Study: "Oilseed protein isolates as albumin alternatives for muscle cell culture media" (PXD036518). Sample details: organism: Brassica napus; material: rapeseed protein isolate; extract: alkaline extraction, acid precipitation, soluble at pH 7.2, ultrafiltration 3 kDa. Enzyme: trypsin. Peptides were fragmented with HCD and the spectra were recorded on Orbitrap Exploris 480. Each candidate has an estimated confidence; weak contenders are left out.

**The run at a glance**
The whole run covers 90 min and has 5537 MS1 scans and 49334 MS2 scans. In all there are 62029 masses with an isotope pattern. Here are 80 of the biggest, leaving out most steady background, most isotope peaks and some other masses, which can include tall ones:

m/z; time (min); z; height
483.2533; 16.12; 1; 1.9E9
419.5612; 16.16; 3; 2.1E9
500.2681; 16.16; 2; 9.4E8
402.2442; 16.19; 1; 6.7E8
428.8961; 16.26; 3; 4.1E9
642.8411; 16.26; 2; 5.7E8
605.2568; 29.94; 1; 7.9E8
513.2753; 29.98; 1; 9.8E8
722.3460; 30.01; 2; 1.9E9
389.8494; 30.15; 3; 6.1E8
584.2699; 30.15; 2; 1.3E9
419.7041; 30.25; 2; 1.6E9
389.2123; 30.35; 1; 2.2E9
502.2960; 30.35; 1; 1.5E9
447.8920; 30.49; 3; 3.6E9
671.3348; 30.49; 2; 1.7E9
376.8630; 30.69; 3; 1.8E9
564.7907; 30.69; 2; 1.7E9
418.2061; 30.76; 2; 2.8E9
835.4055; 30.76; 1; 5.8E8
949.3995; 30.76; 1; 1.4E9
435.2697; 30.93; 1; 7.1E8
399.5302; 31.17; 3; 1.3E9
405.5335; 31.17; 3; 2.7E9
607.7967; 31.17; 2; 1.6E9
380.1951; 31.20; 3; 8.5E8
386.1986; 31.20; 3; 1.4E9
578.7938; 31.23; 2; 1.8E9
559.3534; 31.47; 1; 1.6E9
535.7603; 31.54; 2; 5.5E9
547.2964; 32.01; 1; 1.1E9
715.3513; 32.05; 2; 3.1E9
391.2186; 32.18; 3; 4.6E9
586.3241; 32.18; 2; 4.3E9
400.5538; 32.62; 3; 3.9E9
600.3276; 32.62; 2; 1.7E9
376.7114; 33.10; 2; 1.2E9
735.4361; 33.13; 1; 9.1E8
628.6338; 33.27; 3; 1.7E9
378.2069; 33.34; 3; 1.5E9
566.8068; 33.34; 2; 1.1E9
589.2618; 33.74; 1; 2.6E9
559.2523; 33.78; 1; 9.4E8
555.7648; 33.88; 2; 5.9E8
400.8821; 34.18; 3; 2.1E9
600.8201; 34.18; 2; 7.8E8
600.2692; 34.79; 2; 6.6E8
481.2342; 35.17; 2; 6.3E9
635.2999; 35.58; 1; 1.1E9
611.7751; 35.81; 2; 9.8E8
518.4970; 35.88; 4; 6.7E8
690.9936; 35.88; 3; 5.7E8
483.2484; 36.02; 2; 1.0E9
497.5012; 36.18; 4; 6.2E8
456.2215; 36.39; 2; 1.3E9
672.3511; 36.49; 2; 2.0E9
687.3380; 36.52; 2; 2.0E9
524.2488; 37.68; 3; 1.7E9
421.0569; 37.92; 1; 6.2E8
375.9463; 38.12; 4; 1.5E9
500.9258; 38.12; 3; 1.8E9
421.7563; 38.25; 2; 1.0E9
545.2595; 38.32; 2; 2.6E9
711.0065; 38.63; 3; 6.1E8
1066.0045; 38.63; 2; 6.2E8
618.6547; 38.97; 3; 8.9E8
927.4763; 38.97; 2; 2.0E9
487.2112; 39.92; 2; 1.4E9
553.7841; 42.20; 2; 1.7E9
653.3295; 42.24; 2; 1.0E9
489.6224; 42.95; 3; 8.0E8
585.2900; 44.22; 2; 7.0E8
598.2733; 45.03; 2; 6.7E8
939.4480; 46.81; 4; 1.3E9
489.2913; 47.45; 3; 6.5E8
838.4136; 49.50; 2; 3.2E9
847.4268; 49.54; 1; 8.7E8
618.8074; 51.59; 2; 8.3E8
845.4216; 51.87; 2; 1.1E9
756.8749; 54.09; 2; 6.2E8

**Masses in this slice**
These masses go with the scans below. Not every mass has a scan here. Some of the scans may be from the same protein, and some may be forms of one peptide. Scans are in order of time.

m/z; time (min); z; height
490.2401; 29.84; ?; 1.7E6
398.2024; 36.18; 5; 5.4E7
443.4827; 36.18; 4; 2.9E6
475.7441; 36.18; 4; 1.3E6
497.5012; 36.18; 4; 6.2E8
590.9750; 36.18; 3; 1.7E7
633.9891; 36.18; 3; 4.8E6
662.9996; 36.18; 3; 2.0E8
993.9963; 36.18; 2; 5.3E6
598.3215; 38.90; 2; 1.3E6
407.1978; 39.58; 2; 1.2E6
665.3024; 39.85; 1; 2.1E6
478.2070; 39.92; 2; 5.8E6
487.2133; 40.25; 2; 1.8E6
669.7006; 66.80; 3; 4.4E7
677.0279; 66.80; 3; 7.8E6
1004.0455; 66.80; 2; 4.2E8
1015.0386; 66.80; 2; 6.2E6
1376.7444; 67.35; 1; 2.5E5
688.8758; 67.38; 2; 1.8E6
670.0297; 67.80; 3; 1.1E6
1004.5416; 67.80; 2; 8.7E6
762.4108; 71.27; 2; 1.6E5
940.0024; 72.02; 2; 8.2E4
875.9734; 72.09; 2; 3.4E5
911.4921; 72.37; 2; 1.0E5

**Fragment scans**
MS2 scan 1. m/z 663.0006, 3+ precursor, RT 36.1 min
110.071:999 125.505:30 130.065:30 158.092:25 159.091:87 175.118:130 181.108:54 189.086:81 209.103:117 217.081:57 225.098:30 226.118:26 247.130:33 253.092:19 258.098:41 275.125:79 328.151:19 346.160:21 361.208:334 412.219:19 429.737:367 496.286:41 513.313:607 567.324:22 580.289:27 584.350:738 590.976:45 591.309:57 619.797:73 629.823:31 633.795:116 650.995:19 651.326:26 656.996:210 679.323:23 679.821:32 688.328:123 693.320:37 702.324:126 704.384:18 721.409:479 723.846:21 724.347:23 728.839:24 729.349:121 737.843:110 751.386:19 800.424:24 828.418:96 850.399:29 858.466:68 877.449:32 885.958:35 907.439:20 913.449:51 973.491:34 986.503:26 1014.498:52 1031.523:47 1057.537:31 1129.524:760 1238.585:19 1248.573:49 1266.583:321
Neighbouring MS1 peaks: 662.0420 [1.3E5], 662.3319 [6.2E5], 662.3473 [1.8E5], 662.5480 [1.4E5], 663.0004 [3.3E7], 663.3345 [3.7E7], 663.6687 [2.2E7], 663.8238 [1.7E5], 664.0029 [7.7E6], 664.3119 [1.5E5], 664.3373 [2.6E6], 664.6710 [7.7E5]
Assignment: SEGGRIEVWDHHAPQLR
ID confidence: 99%
Fragment assignments:
ion	m/z
y1+ +R	175.12
y4+ +PQL	513.31
y5+ +A	584.35
y6+ +H	721.41
y6++	361.21
y7+ +H	858.47
y7++	429.74
y8+ +D	973.49
y9++ +W	580.29
y10++ +V	629.82
y15++	885.96
y15+++	590.98
b2+ +SE	217.08
b7+	729.35
b8+ +V	828.42
b9+ +W	1014.50
b10+ +D	1129.52
b11+ +H	1266.58
b11++	633.80
b12++ +H	702.32
b13++ +A	737.84
b15++ +PQ	850.40
y1-NH3+	158.09
y4-NH3+	496.29
y5-NH3+	567.32
y6-NH3+	704.38
y15-NH3++	877.45
b11-H2O+	1248.57
b12-H2O++	693.32
b13-H2O++	728.84
a2+	189.09
a8+	800.42
a9+	986.50
a11+	1238.59
precursor-H2O+++	657.00
int HA-CO	181.11
int HA	209.10
int DH-CO	225.10
int PQ	226.12
int HH-CO	247.13
int DH	253.09
int HH	275.13
int HHA	346.16
H immonium	110.07
W immonium	159.09
y15+++ M+1	591.31

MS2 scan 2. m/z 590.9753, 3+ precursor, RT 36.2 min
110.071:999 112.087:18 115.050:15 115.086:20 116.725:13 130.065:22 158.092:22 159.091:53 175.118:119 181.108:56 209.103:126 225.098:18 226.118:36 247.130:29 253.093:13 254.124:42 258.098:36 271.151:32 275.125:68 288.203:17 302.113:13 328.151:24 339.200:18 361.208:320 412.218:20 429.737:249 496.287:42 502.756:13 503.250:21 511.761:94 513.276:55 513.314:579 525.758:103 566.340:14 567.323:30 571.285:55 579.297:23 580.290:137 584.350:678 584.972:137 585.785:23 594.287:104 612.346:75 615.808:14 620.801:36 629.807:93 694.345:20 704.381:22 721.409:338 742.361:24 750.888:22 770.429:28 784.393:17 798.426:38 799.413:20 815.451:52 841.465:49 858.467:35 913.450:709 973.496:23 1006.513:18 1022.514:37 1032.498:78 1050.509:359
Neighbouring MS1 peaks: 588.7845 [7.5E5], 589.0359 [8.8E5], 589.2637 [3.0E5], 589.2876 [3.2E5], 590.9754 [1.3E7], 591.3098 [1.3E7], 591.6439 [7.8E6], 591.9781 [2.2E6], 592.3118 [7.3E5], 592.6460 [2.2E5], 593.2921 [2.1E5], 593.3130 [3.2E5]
Relative to scan 1, this peptide measures about 216.08 Da lighter. The two peak together, so the shorter may have broken off the longer in the ion source. Recurring here: that scan's y4+, y5+, y6+, y6++, y7+, y7++, y8+ and y9++. Moved by the same mass: that scan's b7+ to 513.28 (b5+ here), b8+ to 612.35 (b6+ here), b9+ to 798.43 (b7+ here), b10+ to 913.45 (b8+ here), b11+ to 1050.51 (b9+ here).
Assignment: GGRIEVWDHHAPQLR
ID confidence: 99%
Fragment assignments:
ion	m/z
y1+ +R	175.12
y2+ +L	288.20
y4+ +PQ	513.31
y5+ +A	584.35
y6+ +H	721.41
y6++	361.21
y7+ +H	858.47
y7++	429.74
y8+ +D	973.50
y9++ +W	580.29
y11++ +EV	694.35
y12++ +I	750.89
b2+ +GG	115.05
b3+ +R	271.15
b5+ +IE	513.28
b6+ +V	612.35
b7+ +W	798.43
b8+ +D	913.45
b9+ +H	1050.51
b9++	525.76
b10++ +H	594.29
b11++ +A	629.81
b13++ +PQ	742.36
y1-NH3+	158.09
y4-NH3+	496.29
y5-NH3+	567.32
y6-NH3+	704.38
y9-H2O++	571.29
b3-NH3+	254.12
b9-H2O+	1032.50
b11-H2O++	620.80
a7+	770.43
a9+	1022.51
precursor-H2O+++	584.97
int HA-CO	181.11
int HA	209.10
int DH-CO	225.10
int PQ	226.12
int HH-CO	247.13
int DH	253.09
int HH	275.13
int WD	302.11
int PQL	339.20
H immonium	110.07
R-NH3 immonium	112.09
W immonium	159.09

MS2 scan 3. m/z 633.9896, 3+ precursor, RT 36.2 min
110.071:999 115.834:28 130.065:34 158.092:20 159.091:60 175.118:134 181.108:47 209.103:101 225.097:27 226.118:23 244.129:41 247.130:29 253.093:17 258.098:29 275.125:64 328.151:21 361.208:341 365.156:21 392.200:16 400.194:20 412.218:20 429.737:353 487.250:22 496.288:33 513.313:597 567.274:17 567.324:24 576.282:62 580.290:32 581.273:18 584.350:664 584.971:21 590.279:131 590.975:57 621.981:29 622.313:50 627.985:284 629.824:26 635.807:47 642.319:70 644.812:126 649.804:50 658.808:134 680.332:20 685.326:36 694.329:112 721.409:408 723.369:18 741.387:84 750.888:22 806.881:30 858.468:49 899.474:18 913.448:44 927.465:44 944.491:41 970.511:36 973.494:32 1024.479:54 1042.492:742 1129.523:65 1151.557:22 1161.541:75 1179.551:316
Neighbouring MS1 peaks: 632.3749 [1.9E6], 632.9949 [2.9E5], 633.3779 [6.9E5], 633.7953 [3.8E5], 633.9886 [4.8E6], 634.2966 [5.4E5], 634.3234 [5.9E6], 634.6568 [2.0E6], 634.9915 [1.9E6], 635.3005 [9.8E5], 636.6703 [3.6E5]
Relative to scan 1, the neutral mass is about 87.03 Da lighter. The two peak together, so the shorter may have broken off the longer in the ion source. The peaks in common include scan 1's y6+, y6++, y7+, y7++, y8+, y9++, y10++ and y15+++. Moved by the same mass: scan 1's b7+ to 642.32 (b6+ here), b8+ to 741.39 (b7+ here), b9+ to 927.47 (b8+ here), b10+ to 1042.49 (b9+ here), b11+ to 1179.55 (b10+ here).
Assignment: EGGRIEVWDHHAPQLR
ID confidence: 99%
Fragment assignments:
ion	m/z
y1+ +R	175.12
y4+ +PQL	513.31
y5+ +A	584.35
y6+ +H	721.41
y6++	361.21
y7+ +H	858.47
y7++	429.74
y8+ +D	973.49
y8++	487.25
y9++ +W	580.29
y10++ +V	629.82
y12++ +IE	750.89
y15+++ +GGR	590.98
b4+	400.19
b6+ +IE	642.32
b7+ +V	741.39
b8+ +W	927.47
b9+ +D	1042.49
b10+ +H	1179.55
b10++	590.28
b11++ +H	658.81
b12++ +A	694.33
b14++ +PQ	806.88
y1-NH3+	158.09
y4-NH3+	496.29
y5-NH3+	567.32
b9-H2O+	1024.48
b10-H2O+	1161.54
b10-H2O++	581.27
b11-H2O++	649.80
b12-H2O++	685.33
a8+	899.47
a10+	1151.56
precursor-H2O+++	627.99
int HA-CO	181.11
int HA	209.10
int DH-CO	225.10
int PQ	226.12
int HH-CO	247.13
int DH	253.09
int HH	275.13
H immonium	110.07
W immonium	159.09

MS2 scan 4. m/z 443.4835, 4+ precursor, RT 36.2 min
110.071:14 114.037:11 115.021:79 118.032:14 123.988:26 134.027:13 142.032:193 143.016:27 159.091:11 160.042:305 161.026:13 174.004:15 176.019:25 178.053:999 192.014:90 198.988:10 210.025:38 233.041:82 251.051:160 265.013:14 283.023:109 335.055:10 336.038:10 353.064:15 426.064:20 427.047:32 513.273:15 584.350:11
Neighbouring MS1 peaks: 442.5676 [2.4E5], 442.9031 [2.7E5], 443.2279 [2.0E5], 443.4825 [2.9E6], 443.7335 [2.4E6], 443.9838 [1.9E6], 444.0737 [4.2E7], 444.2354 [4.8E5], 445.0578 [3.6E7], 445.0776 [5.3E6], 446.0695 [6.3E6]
Assignment: GGRIEVWDHHAPQLR
ID confidence: 50%
Fragment assignments:
ion	m/z
y5+	584.35
b5+	513.27
H immonium	110.07
W immonium	159.09

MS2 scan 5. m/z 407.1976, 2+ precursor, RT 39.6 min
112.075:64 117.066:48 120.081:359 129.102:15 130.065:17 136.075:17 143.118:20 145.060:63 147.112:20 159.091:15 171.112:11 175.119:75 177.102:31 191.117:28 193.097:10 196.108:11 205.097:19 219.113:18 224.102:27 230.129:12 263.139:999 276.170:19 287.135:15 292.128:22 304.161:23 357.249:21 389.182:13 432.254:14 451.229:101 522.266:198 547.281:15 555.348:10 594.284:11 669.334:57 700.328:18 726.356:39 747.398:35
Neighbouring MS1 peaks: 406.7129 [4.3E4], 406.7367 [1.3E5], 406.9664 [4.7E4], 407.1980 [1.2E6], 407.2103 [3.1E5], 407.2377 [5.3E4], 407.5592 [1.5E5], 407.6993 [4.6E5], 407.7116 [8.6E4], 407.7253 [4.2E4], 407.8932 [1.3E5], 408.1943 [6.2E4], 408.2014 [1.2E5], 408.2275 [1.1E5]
Assignment: SGFAFER
ID confidence: 99%
Fragment assignments:
ion	m/z
y1+ +R	175.12
y2+ +E	304.16
y3+ +F	451.23
y4+ +A	522.27
y5+ +F	669.33
y6+ +G	726.36
b2+ +SG	145.06
b3+ +F	292.13
y2-NH3+	287.14
a2+	117.07
int GF-CO	177.10
int FA-CO	191.12
int GF	205.10
int FA	219.11
F immonium	120.08

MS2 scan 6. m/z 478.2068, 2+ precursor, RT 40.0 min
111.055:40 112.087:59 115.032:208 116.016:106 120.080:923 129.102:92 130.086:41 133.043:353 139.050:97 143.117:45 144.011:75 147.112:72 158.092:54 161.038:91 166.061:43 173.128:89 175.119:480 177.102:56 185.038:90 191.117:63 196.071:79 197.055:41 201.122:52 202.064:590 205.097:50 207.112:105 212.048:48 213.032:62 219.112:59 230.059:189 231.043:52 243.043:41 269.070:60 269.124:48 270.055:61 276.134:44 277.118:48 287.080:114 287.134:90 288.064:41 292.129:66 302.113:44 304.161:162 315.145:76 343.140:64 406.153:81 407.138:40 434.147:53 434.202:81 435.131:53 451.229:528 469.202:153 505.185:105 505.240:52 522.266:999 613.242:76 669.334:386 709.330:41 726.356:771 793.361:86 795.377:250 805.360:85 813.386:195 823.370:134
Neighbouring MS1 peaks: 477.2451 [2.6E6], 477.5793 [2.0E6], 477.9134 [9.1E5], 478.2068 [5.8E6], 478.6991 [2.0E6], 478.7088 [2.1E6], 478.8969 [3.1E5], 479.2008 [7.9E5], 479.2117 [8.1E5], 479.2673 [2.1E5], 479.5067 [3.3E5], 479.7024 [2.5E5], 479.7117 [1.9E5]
Against scan 5, this peptide measures about 142.02 Da heavier. Recurring here: scan 5's y1+, y2+, y3+, y4+, y5+ and y6+. Moved by the same mass: that scan's b2+ to 287.08 (b3+ here), b3+ to 434.15 (b4+ here).
Assignment: C[+57.0215]S[-18.0106]GFAFER
ID confidence: 90%
Fragment assignments:
ion	m/z
y1+ +R	175.12
y2+ +E	304.16
y3+ +F	451.23
y4+ +A	522.27
y5+ +F	669.33
y6+ +G	726.36
y7+ +S[-18.0106]	795.38
b2+ +C[+57.0215]S[-18.0106]	230.06
b3+ +G	287.08
b4+ +F	434.15
b5+ +A	505.19
y1-NH3+	158.09
y2-NH3+	287.13
y3-NH3+	434.20
y4-NH3+	505.24
y6-NH3+	709.33
b2-H2O+	212.05
b3-H2O+	269.07
a1+	133.04
a2+	202.06
a4+	406.15
precursor-H2O++	469.20
int GF-CO	177.10
int FA-CO	191.12
int GF	205.10
int FA	219.11
int GFA	276.13
int FE	277.12
R-NH3 immonium	112.09
F immonium	120.08

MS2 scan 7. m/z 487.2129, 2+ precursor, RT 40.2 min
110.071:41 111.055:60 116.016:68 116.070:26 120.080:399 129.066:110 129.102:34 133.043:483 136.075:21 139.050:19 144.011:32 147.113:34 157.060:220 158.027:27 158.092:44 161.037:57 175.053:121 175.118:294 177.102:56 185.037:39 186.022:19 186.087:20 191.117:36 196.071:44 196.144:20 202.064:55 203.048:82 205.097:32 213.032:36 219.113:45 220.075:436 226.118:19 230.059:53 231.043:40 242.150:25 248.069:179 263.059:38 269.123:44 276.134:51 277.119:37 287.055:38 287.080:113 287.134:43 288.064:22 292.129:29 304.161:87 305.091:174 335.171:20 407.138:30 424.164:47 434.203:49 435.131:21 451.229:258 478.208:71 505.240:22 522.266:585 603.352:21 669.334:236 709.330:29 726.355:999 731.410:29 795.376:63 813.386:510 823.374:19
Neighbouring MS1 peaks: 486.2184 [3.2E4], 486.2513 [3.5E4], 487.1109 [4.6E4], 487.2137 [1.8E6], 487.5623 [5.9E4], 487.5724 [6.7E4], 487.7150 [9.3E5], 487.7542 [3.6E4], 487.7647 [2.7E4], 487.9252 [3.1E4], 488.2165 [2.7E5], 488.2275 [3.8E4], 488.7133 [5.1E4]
Compared with scan 6, the neutral mass is about 18.01 Da heavier. Shared peaks include that scan's y1+, y2+, y3+, y4+, y5+ and y6+. Shifted by that mass: that scan's b2+ to 248.07, b3+ to 305.09, y7+ to 813.39.
Assignment: C[+57.0215]SGFAFER
ID confidence: 99%
Fragment assignments:
ion	m/z
y1+ +R	175.12
y2+ +E	304.16
y3+ +F	451.23
y4+ +A	522.27
y5+ +F	669.33
y5++	335.17
y6+ +G	726.36
y7+ +S	813.39
b2+ +C[+57.0215]S	248.07
b3+ +G	305.09
y1-NH3+	158.09
y2-NH3+	287.13
y3-NH3+	434.20
y4-NH3+	505.24
y6-NH3+	709.33
y7-H2O+	795.38
b2-H2O+	230.06
b3-H2O+	287.08
a1+	133.04
a2+	220.08
precursor-H2O++	478.21
int GF-CO	177.10
int FA-CO	191.12
int GF	205.10
int FA	219.11
int GFA	276.13
int FE	277.12
int SGF	292.13
F immonium	120.08

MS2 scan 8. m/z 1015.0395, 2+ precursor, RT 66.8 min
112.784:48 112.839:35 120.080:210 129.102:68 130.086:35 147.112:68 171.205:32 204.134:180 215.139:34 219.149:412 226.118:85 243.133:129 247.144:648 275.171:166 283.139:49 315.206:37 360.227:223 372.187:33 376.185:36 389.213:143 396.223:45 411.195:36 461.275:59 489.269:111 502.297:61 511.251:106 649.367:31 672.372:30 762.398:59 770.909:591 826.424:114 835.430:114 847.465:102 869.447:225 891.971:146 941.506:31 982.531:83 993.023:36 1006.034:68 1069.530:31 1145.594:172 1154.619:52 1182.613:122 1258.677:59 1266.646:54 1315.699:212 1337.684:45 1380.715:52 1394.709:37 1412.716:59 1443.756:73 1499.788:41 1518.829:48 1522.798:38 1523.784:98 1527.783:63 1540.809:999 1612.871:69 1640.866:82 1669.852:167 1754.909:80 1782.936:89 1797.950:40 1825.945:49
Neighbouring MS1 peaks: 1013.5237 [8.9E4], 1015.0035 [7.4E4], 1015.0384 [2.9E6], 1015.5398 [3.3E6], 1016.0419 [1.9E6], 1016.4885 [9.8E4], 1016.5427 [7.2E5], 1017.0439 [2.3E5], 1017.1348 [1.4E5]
Assignment: unknown

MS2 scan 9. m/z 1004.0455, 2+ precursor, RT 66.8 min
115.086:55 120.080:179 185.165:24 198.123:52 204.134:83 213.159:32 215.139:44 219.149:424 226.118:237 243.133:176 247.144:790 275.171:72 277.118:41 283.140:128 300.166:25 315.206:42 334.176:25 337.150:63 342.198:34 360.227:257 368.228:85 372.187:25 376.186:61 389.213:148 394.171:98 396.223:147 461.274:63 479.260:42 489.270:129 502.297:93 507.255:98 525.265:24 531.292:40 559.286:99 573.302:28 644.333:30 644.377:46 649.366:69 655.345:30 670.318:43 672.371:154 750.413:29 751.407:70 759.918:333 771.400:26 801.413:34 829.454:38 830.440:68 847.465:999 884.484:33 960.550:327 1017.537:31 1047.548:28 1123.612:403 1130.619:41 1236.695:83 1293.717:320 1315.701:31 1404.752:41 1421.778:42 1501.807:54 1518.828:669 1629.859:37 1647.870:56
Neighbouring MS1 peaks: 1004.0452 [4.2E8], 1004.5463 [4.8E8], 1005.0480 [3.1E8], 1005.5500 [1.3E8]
Assignment: FVIEPQGLYLPTFLNAGK
ID confidence: 99%
Fragment assignments:
ion	m/z
y2+ +GK	204.13
y3+ +A	275.17
y4+ +N	389.21
y5+ +L	502.30
y6+ +F	649.37
y7+ +T	750.41
y8+ +P	847.47
y9+ +L	960.55
y10+ +Y	1123.61
y11+ +L	1236.70
y12+ +G	1293.72
y13+ +Q	1421.78
y14+ +P	1518.83
y14++	759.92
y15+ +E	1647.87
b2+ +FV	247.14
b3+ +I	360.23
b4+ +E	489.27
b7+ +PQG	771.40
b8+ +L	884.48
b9+ +Y	1047.55
y4-NH3+	372.19
y8-H2O+	829.45
y8-NH3+	830.44
y13-NH3+	1404.75
y14-NH3+	1501.81
y14-NH3++	751.41
y15-H2O+	1629.86
a2+	219.15
a4+	461.27
int VI-CO	185.17
int PQ-CO	198.12
int VI	213.16
int IE-CO	215.14
int PQ	226.12
int IE	243.13
int PQG	283.14
int GLY	334.18
int PQGL	396.22
int PQGLY	559.29
int PTFLN	573.30
int PQGLYL	672.37
F immonium	120.08

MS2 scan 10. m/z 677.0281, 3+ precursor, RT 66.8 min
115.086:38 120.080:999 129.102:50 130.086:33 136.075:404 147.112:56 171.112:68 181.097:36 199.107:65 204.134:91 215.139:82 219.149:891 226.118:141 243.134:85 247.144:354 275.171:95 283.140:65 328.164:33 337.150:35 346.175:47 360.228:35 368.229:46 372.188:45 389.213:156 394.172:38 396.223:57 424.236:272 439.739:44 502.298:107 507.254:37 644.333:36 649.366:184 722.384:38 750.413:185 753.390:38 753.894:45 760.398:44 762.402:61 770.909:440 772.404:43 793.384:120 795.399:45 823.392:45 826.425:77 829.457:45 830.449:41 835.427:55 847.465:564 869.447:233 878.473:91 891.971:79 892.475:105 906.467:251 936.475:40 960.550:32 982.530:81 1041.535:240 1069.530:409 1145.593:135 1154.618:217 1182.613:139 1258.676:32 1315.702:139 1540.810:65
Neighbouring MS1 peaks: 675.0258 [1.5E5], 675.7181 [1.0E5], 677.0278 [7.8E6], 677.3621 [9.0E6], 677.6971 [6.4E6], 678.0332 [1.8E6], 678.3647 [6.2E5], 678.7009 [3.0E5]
Assignment: unassigned

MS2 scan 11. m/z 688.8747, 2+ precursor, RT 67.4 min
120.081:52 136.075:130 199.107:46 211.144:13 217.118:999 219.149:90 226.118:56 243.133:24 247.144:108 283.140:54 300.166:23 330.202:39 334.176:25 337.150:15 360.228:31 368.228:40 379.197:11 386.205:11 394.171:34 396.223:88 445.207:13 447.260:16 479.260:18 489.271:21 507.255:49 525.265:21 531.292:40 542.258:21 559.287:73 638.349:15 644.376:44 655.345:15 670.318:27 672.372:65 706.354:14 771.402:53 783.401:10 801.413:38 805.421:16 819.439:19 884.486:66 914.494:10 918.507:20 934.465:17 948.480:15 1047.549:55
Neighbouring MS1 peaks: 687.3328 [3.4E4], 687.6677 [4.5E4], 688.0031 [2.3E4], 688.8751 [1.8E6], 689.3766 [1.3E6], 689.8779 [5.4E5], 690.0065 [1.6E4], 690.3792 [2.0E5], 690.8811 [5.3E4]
Against scan 9, the neutral mass is about 630.34 Da lighter. Recurring here: that scan's b2+, b3+, b4+, b7+, b8+ and b9+. Moved by the same mass: scan 9's y8+ to 217.12 (y2+ here), y9+ to 330.20 (y3+ here).
Assignment: FVIEPQGLYLPT
ID confidence: 99%
Fragment assignments:
ion	m/z
y2+ +PT	217.12
y3+ +L	330.20
b2+ +FV	247.14
b3+ +I	360.23
b4+ +E	489.27
b7+ +PQG	771.40
b8+ +L	884.49
b9+ +Y	1047.55
y2-H2O+	199.11
a2+	219.15
int LP	211.14
int PQ	226.12
int IE	243.13
int PQG	283.14
int GLY	334.18
int PQGL	396.22
int GLYL	447.26
int PQGLY	559.29
int PQGLYL	672.37
F immonium	120.08
Y immonium	136.08

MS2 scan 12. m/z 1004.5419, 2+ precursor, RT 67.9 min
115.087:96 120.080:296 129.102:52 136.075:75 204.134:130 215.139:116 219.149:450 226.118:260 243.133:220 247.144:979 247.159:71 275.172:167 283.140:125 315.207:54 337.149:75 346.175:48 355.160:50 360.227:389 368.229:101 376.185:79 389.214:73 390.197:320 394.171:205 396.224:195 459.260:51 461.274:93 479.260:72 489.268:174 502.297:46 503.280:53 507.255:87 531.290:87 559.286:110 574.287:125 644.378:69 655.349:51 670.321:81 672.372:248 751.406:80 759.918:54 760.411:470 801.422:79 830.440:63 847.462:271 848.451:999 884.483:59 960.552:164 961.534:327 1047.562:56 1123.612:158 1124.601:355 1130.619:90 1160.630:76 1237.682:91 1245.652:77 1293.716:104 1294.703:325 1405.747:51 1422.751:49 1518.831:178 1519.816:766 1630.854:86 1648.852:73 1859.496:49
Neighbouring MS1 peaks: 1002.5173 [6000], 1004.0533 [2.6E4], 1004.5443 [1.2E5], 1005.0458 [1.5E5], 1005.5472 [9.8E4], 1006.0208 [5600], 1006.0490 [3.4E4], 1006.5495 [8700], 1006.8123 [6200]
Relative to scan 9, this peptide measures about 0.99 Da heavier. Recurring here: that scan's b2+, b3+, b4+, b8+, b9+, y2+ and y3+. Shifted by that mass: that scan's y4+ to 390.20, y5+ to 503.28, y7+ to 751.41, y8+ to 848.45, y9+ to 961.53.
Assignment: FVIEPQGLYLPTFLN[+0.9840]AGK
ID confidence: 95%
Fragment assignments:
ion	m/z
y2+ +GK	204.13
y3+ +A	275.17
y4+ +N[+0.9840]	390.20
y5+ +L	503.28
y7+ +TF	751.41
y8+ +P	848.45
y9+ +L	961.53
y10+ +Y	1124.60
y11+ +L	1237.68
y12+ +G	1294.70
y13+ +Q	1422.75
y14+ +P	1519.82
y14++	760.41
y15+ +E	1648.85
b2+ +FV	247.14
b3+ +I	360.23
b4+ +E	489.27
b8+	884.48
b9+ +Y	1047.56
b10+ +L	1160.63
y1-H2O+	129.10
y8-H2O+	830.44
y13-NH3+	1405.75
y15-H2O+	1630.85
a2+	219.15
a4+	461.27
int IE-CO	215.14
int PQ	226.12
int IE	243.13
int PQG	283.14
int EPQ-H2O	337.15
int PTF	346.18
int EPQ	355.16
int FLN[+0.9840]	376.19
int PQGL	396.22
int LPTF	459.26
int PQGLY	559.29
int PTFLN[+0.9840]	574.29
int PQGLYL	672.37
F immonium	120.08
Y immonium	136.08

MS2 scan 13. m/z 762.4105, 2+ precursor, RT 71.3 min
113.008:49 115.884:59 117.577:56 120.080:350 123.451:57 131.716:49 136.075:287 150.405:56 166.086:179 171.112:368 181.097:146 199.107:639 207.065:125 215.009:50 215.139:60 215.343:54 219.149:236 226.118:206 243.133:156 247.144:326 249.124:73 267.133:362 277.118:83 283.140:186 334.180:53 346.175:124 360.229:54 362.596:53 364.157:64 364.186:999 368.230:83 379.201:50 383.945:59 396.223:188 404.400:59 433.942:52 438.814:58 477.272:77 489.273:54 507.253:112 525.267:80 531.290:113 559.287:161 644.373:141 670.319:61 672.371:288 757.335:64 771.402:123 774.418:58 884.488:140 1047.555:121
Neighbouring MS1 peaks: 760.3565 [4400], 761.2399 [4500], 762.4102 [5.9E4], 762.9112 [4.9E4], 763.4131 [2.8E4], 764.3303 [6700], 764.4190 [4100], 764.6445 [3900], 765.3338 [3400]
Against scan 11, this peptide measures about 147.07 Da heavier. Recurring here: scan 11's b2+, b3+, b4+, b7+, b8+ and b9+. Moved by the same mass: scan 11's y2+ to 364.19 (y3+ here), y3+ to 477.27 (y4+ here).
Assignment: FVIEPQGLYLPTF
ID confidence: 99%
Fragment assignments:
ion	m/z
y1+ +F	166.09
y2+ +T	267.13
y3+ +P	364.19
y4+ +L	477.27
b2+ +FV	247.14
b3+ +I	360.23
b4+ +E	489.27
b7+ +PQG	771.40
b8+ +L	884.49
b9+ +Y	1047.56
y2-H2O+	249.12
y3-H2O+	346.18
a2+	219.15
int GL	171.11
int PT-H2O	181.10
int PT	199.11
int IE-CO	215.14
int PQ	226.12
int IE	243.13
int PQG	283.14
int PQGL	396.22
int PQGLY	559.29
int PQGLYL	672.37
F immonium	120.08
Y immonium	136.08

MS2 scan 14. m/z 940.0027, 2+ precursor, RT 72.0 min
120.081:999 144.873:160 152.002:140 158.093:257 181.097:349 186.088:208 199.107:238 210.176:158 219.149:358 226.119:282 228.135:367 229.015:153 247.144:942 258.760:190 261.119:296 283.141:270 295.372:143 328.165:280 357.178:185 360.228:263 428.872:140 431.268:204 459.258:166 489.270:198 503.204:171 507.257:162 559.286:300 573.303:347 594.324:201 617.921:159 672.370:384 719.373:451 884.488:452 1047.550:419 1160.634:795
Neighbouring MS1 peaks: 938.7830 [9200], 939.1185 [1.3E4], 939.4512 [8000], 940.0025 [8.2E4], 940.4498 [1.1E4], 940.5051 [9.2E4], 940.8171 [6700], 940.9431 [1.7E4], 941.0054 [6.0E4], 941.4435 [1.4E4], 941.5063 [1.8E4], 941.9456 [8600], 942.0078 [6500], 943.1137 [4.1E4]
Against scan 9, the neutral mass is about 128.09 Da lighter. The peaks in common include that scan's b2+, b3+, b4+, b8+ and b9+. Shifted by that mass: that scan's y8+ to 719.37 (y7+ here).
Assignment: FVIEPQGLYLPTFLNAG
ID confidence: 90%
Fragment assignments:
ion	m/z
y3+ +NAG	261.12
y7+	719.37
b2+ +FV	247.14
b3+ +I	360.23
b4+ +E	489.27
b8+	884.49
b9+ +Y	1047.55
b10+ +L	1160.63
y4-NH3+	357.18
a2+	219.15
int QG-CO	158.09
int PT-H2O	181.10
int QG	186.09
int PT	199.11
int PQ	226.12
int LN	228.14
int PQG	283.14
int LPTF	459.26
int PQGLY	559.29
int PTFLN	573.30
int PQGLYL	672.37
F immonium	120.08

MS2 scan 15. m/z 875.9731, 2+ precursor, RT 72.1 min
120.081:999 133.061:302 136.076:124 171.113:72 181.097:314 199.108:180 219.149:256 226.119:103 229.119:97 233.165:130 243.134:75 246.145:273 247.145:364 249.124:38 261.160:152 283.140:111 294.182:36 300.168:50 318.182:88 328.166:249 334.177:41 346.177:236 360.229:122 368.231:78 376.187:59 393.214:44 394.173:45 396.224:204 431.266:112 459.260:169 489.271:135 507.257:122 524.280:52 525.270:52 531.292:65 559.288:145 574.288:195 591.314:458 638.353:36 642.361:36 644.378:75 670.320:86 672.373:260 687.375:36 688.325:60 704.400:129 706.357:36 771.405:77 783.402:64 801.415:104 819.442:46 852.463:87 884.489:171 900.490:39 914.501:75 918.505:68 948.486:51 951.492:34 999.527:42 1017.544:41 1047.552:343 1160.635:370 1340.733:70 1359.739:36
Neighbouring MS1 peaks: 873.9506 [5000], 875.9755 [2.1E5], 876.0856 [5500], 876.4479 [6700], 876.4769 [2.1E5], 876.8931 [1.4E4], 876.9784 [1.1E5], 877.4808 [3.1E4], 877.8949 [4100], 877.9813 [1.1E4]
Relative to scan 14, this peptide measures about 128.06 Da lighter. Recurring here: that scan's b2+, b3+, b4+, b8+, b9+ and b10+. Shifted by that mass: scan 14's y3+ to 133.06 (y1+ here), y7+ to 591.31 (y5+ here).
Assignment: FVIEPQGLYLPTFLN
ID confidence: 99%
Fragment assignments:
ion	m/z
y1+ +N	133.06
y2+ +L	246.15
y3+ +F	393.21
y5+ +PT	591.31
y6+ +L	704.40
b2+ +FV	247.15
b3+ +I	360.23
b4+ +E	489.27
b7+ +PQG	771.41
b8+ +L	884.49
b9+ +Y	1047.55
b10+ +L	1160.64
y2-NH3+	229.12
y3-NH3+	376.19
y5-NH3+	574.29
y6-NH3+	687.38
b12-H2O+	1340.73
a2+	219.15
int GL	171.11
int PT-H2O	181.10
int PT	199.11
int PQ	226.12
int FL-CO	233.17
int IE	243.13
int TF	249.12
int FL	261.16
int PQG	283.14
int PTF-H2O	328.17
int GLY	334.18
int PTF	346.18
int PQGL	396.22
int LPTF	459.26
int PQGLY	559.29
int PQGLYL	672.37
F immonium	120.08
Y immonium	136.08

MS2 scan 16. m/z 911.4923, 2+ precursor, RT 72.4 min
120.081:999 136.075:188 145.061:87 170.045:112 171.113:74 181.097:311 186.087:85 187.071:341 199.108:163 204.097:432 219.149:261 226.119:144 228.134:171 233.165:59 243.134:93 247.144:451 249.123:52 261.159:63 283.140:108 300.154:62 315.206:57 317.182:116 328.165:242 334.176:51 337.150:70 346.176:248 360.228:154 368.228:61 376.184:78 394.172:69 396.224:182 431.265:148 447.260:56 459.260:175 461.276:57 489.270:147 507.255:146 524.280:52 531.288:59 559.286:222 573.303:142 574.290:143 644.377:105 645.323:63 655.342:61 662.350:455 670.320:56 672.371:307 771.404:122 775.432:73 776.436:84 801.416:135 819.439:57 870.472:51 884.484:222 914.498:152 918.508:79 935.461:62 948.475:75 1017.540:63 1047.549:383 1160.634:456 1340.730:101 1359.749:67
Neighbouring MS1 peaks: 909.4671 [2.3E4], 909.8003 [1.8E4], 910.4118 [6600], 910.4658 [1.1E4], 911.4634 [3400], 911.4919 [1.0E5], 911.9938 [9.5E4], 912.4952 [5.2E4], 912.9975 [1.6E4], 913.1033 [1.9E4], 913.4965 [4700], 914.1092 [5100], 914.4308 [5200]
Relative to scan 14, the neutral mass is about 57.02 Da lighter. The peaks in common include scan 14's b2+, b3+, b4+, b8+, b9+ and b10+. Moved by the same mass: that scan's y3+ to 204.10 (y2+ here), y7+ to 662.35 (y6+ here).
Assignment: FVIEPQGLYLPTFLNA
ID confidence: 99%
Fragment assignments:
ion	m/z
y2+ +NA	204.10
y3+ +L	317.18
y6+ +PTF	662.35
y7+ +L	775.43
b2+ +FV	247.14
b3+ +I	360.23
b4+ +E	489.27
b7+ +PQG	771.40
b8+ +L	884.48
b9+ +Y	1047.55
b10+ +L	1160.63
y2-H2O+	186.09
y2-NH3+	187.07
y3-NH3+	300.15
y6-NH3+	645.32
b12-H2O+	1340.73
a2+	219.15
a4+	461.28
int GL	171.11
int PT-H2O	181.10
int PT	199.11
int PQ	226.12
int LN	228.13
int FL-CO	233.17
int IE	243.13
int TF	249.12
int FL	261.16
int PQG	283.14
int PTF-H2O	328.17
int GLY	334.18
int PTF	346.18
int PQGL	396.22
int GLYL	447.26
int LPTF	459.26
int PQGLY	559.29
int PTFLN	573.30
int PQGLYL	672.37
F immonium	120.08
Y immonium	136.08

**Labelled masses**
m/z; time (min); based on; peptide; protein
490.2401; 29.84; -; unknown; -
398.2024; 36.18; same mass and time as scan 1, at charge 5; SEGGRIEVWDHHAPQLR; CRU4
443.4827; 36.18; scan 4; GGRIEVWDHHAPQLR (uncertain); CRU4, if the peptide is right
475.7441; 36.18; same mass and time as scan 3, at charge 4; EGGRIEVWDHHAPQLR; CRU4
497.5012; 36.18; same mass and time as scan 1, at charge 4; SEGGRIEVWDHHAPQLR; CRU4
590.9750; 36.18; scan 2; GGRIEVWDHHAPQLR; CRU4
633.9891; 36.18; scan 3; EGGRIEVWDHHAPQLR; CRU4
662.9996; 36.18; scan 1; SEGGRIEVWDHHAPQLR; CRU4
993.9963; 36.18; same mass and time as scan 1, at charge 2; SEGGRIEVWDHHAPQLR; CRU4
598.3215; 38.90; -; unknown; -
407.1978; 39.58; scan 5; SGFAFER; CRU4
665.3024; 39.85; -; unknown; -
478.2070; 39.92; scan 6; C[+57.0215]S[-18.0106]GFAFER; CRU4
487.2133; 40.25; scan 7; C[+57.0215]SGFAFER; CRU4
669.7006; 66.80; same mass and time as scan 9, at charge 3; FVIEPQGLYLPTFLNAGK; CRU4
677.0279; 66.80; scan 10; unknown; -
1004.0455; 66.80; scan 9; FVIEPQGLYLPTFLNAGK; CRU4
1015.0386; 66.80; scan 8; unknown; -
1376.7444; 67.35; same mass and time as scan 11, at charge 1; FVIEPQGLYLPT; CRU4
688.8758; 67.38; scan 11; FVIEPQGLYLPT; CRU4
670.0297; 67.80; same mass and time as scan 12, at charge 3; FVIEPQGLYLPTFLN[+0.9840]AGK; CRU4
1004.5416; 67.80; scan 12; FVIEPQGLYLPTFLN[+0.9840]AGK; CRU4
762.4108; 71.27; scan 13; FVIEPQGLYLPTF; CRU4
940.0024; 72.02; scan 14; FVIEPQGLYLPTFLNAG; CRU4
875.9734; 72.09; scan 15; FVIEPQGLYLPTFLN; CRU4
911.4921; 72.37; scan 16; FVIEPQGLYLPTFLNA; CRU4

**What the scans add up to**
- Scans 1, 2, 3, 5, 6, 7, 9, 11, 12, 13, 14, 15 and 16: 11 peptides of Cruciferin CRU4 (CRU4, P33522). These scans cover residues 45-87 of its 465 residues. Scan 4 may belong here too.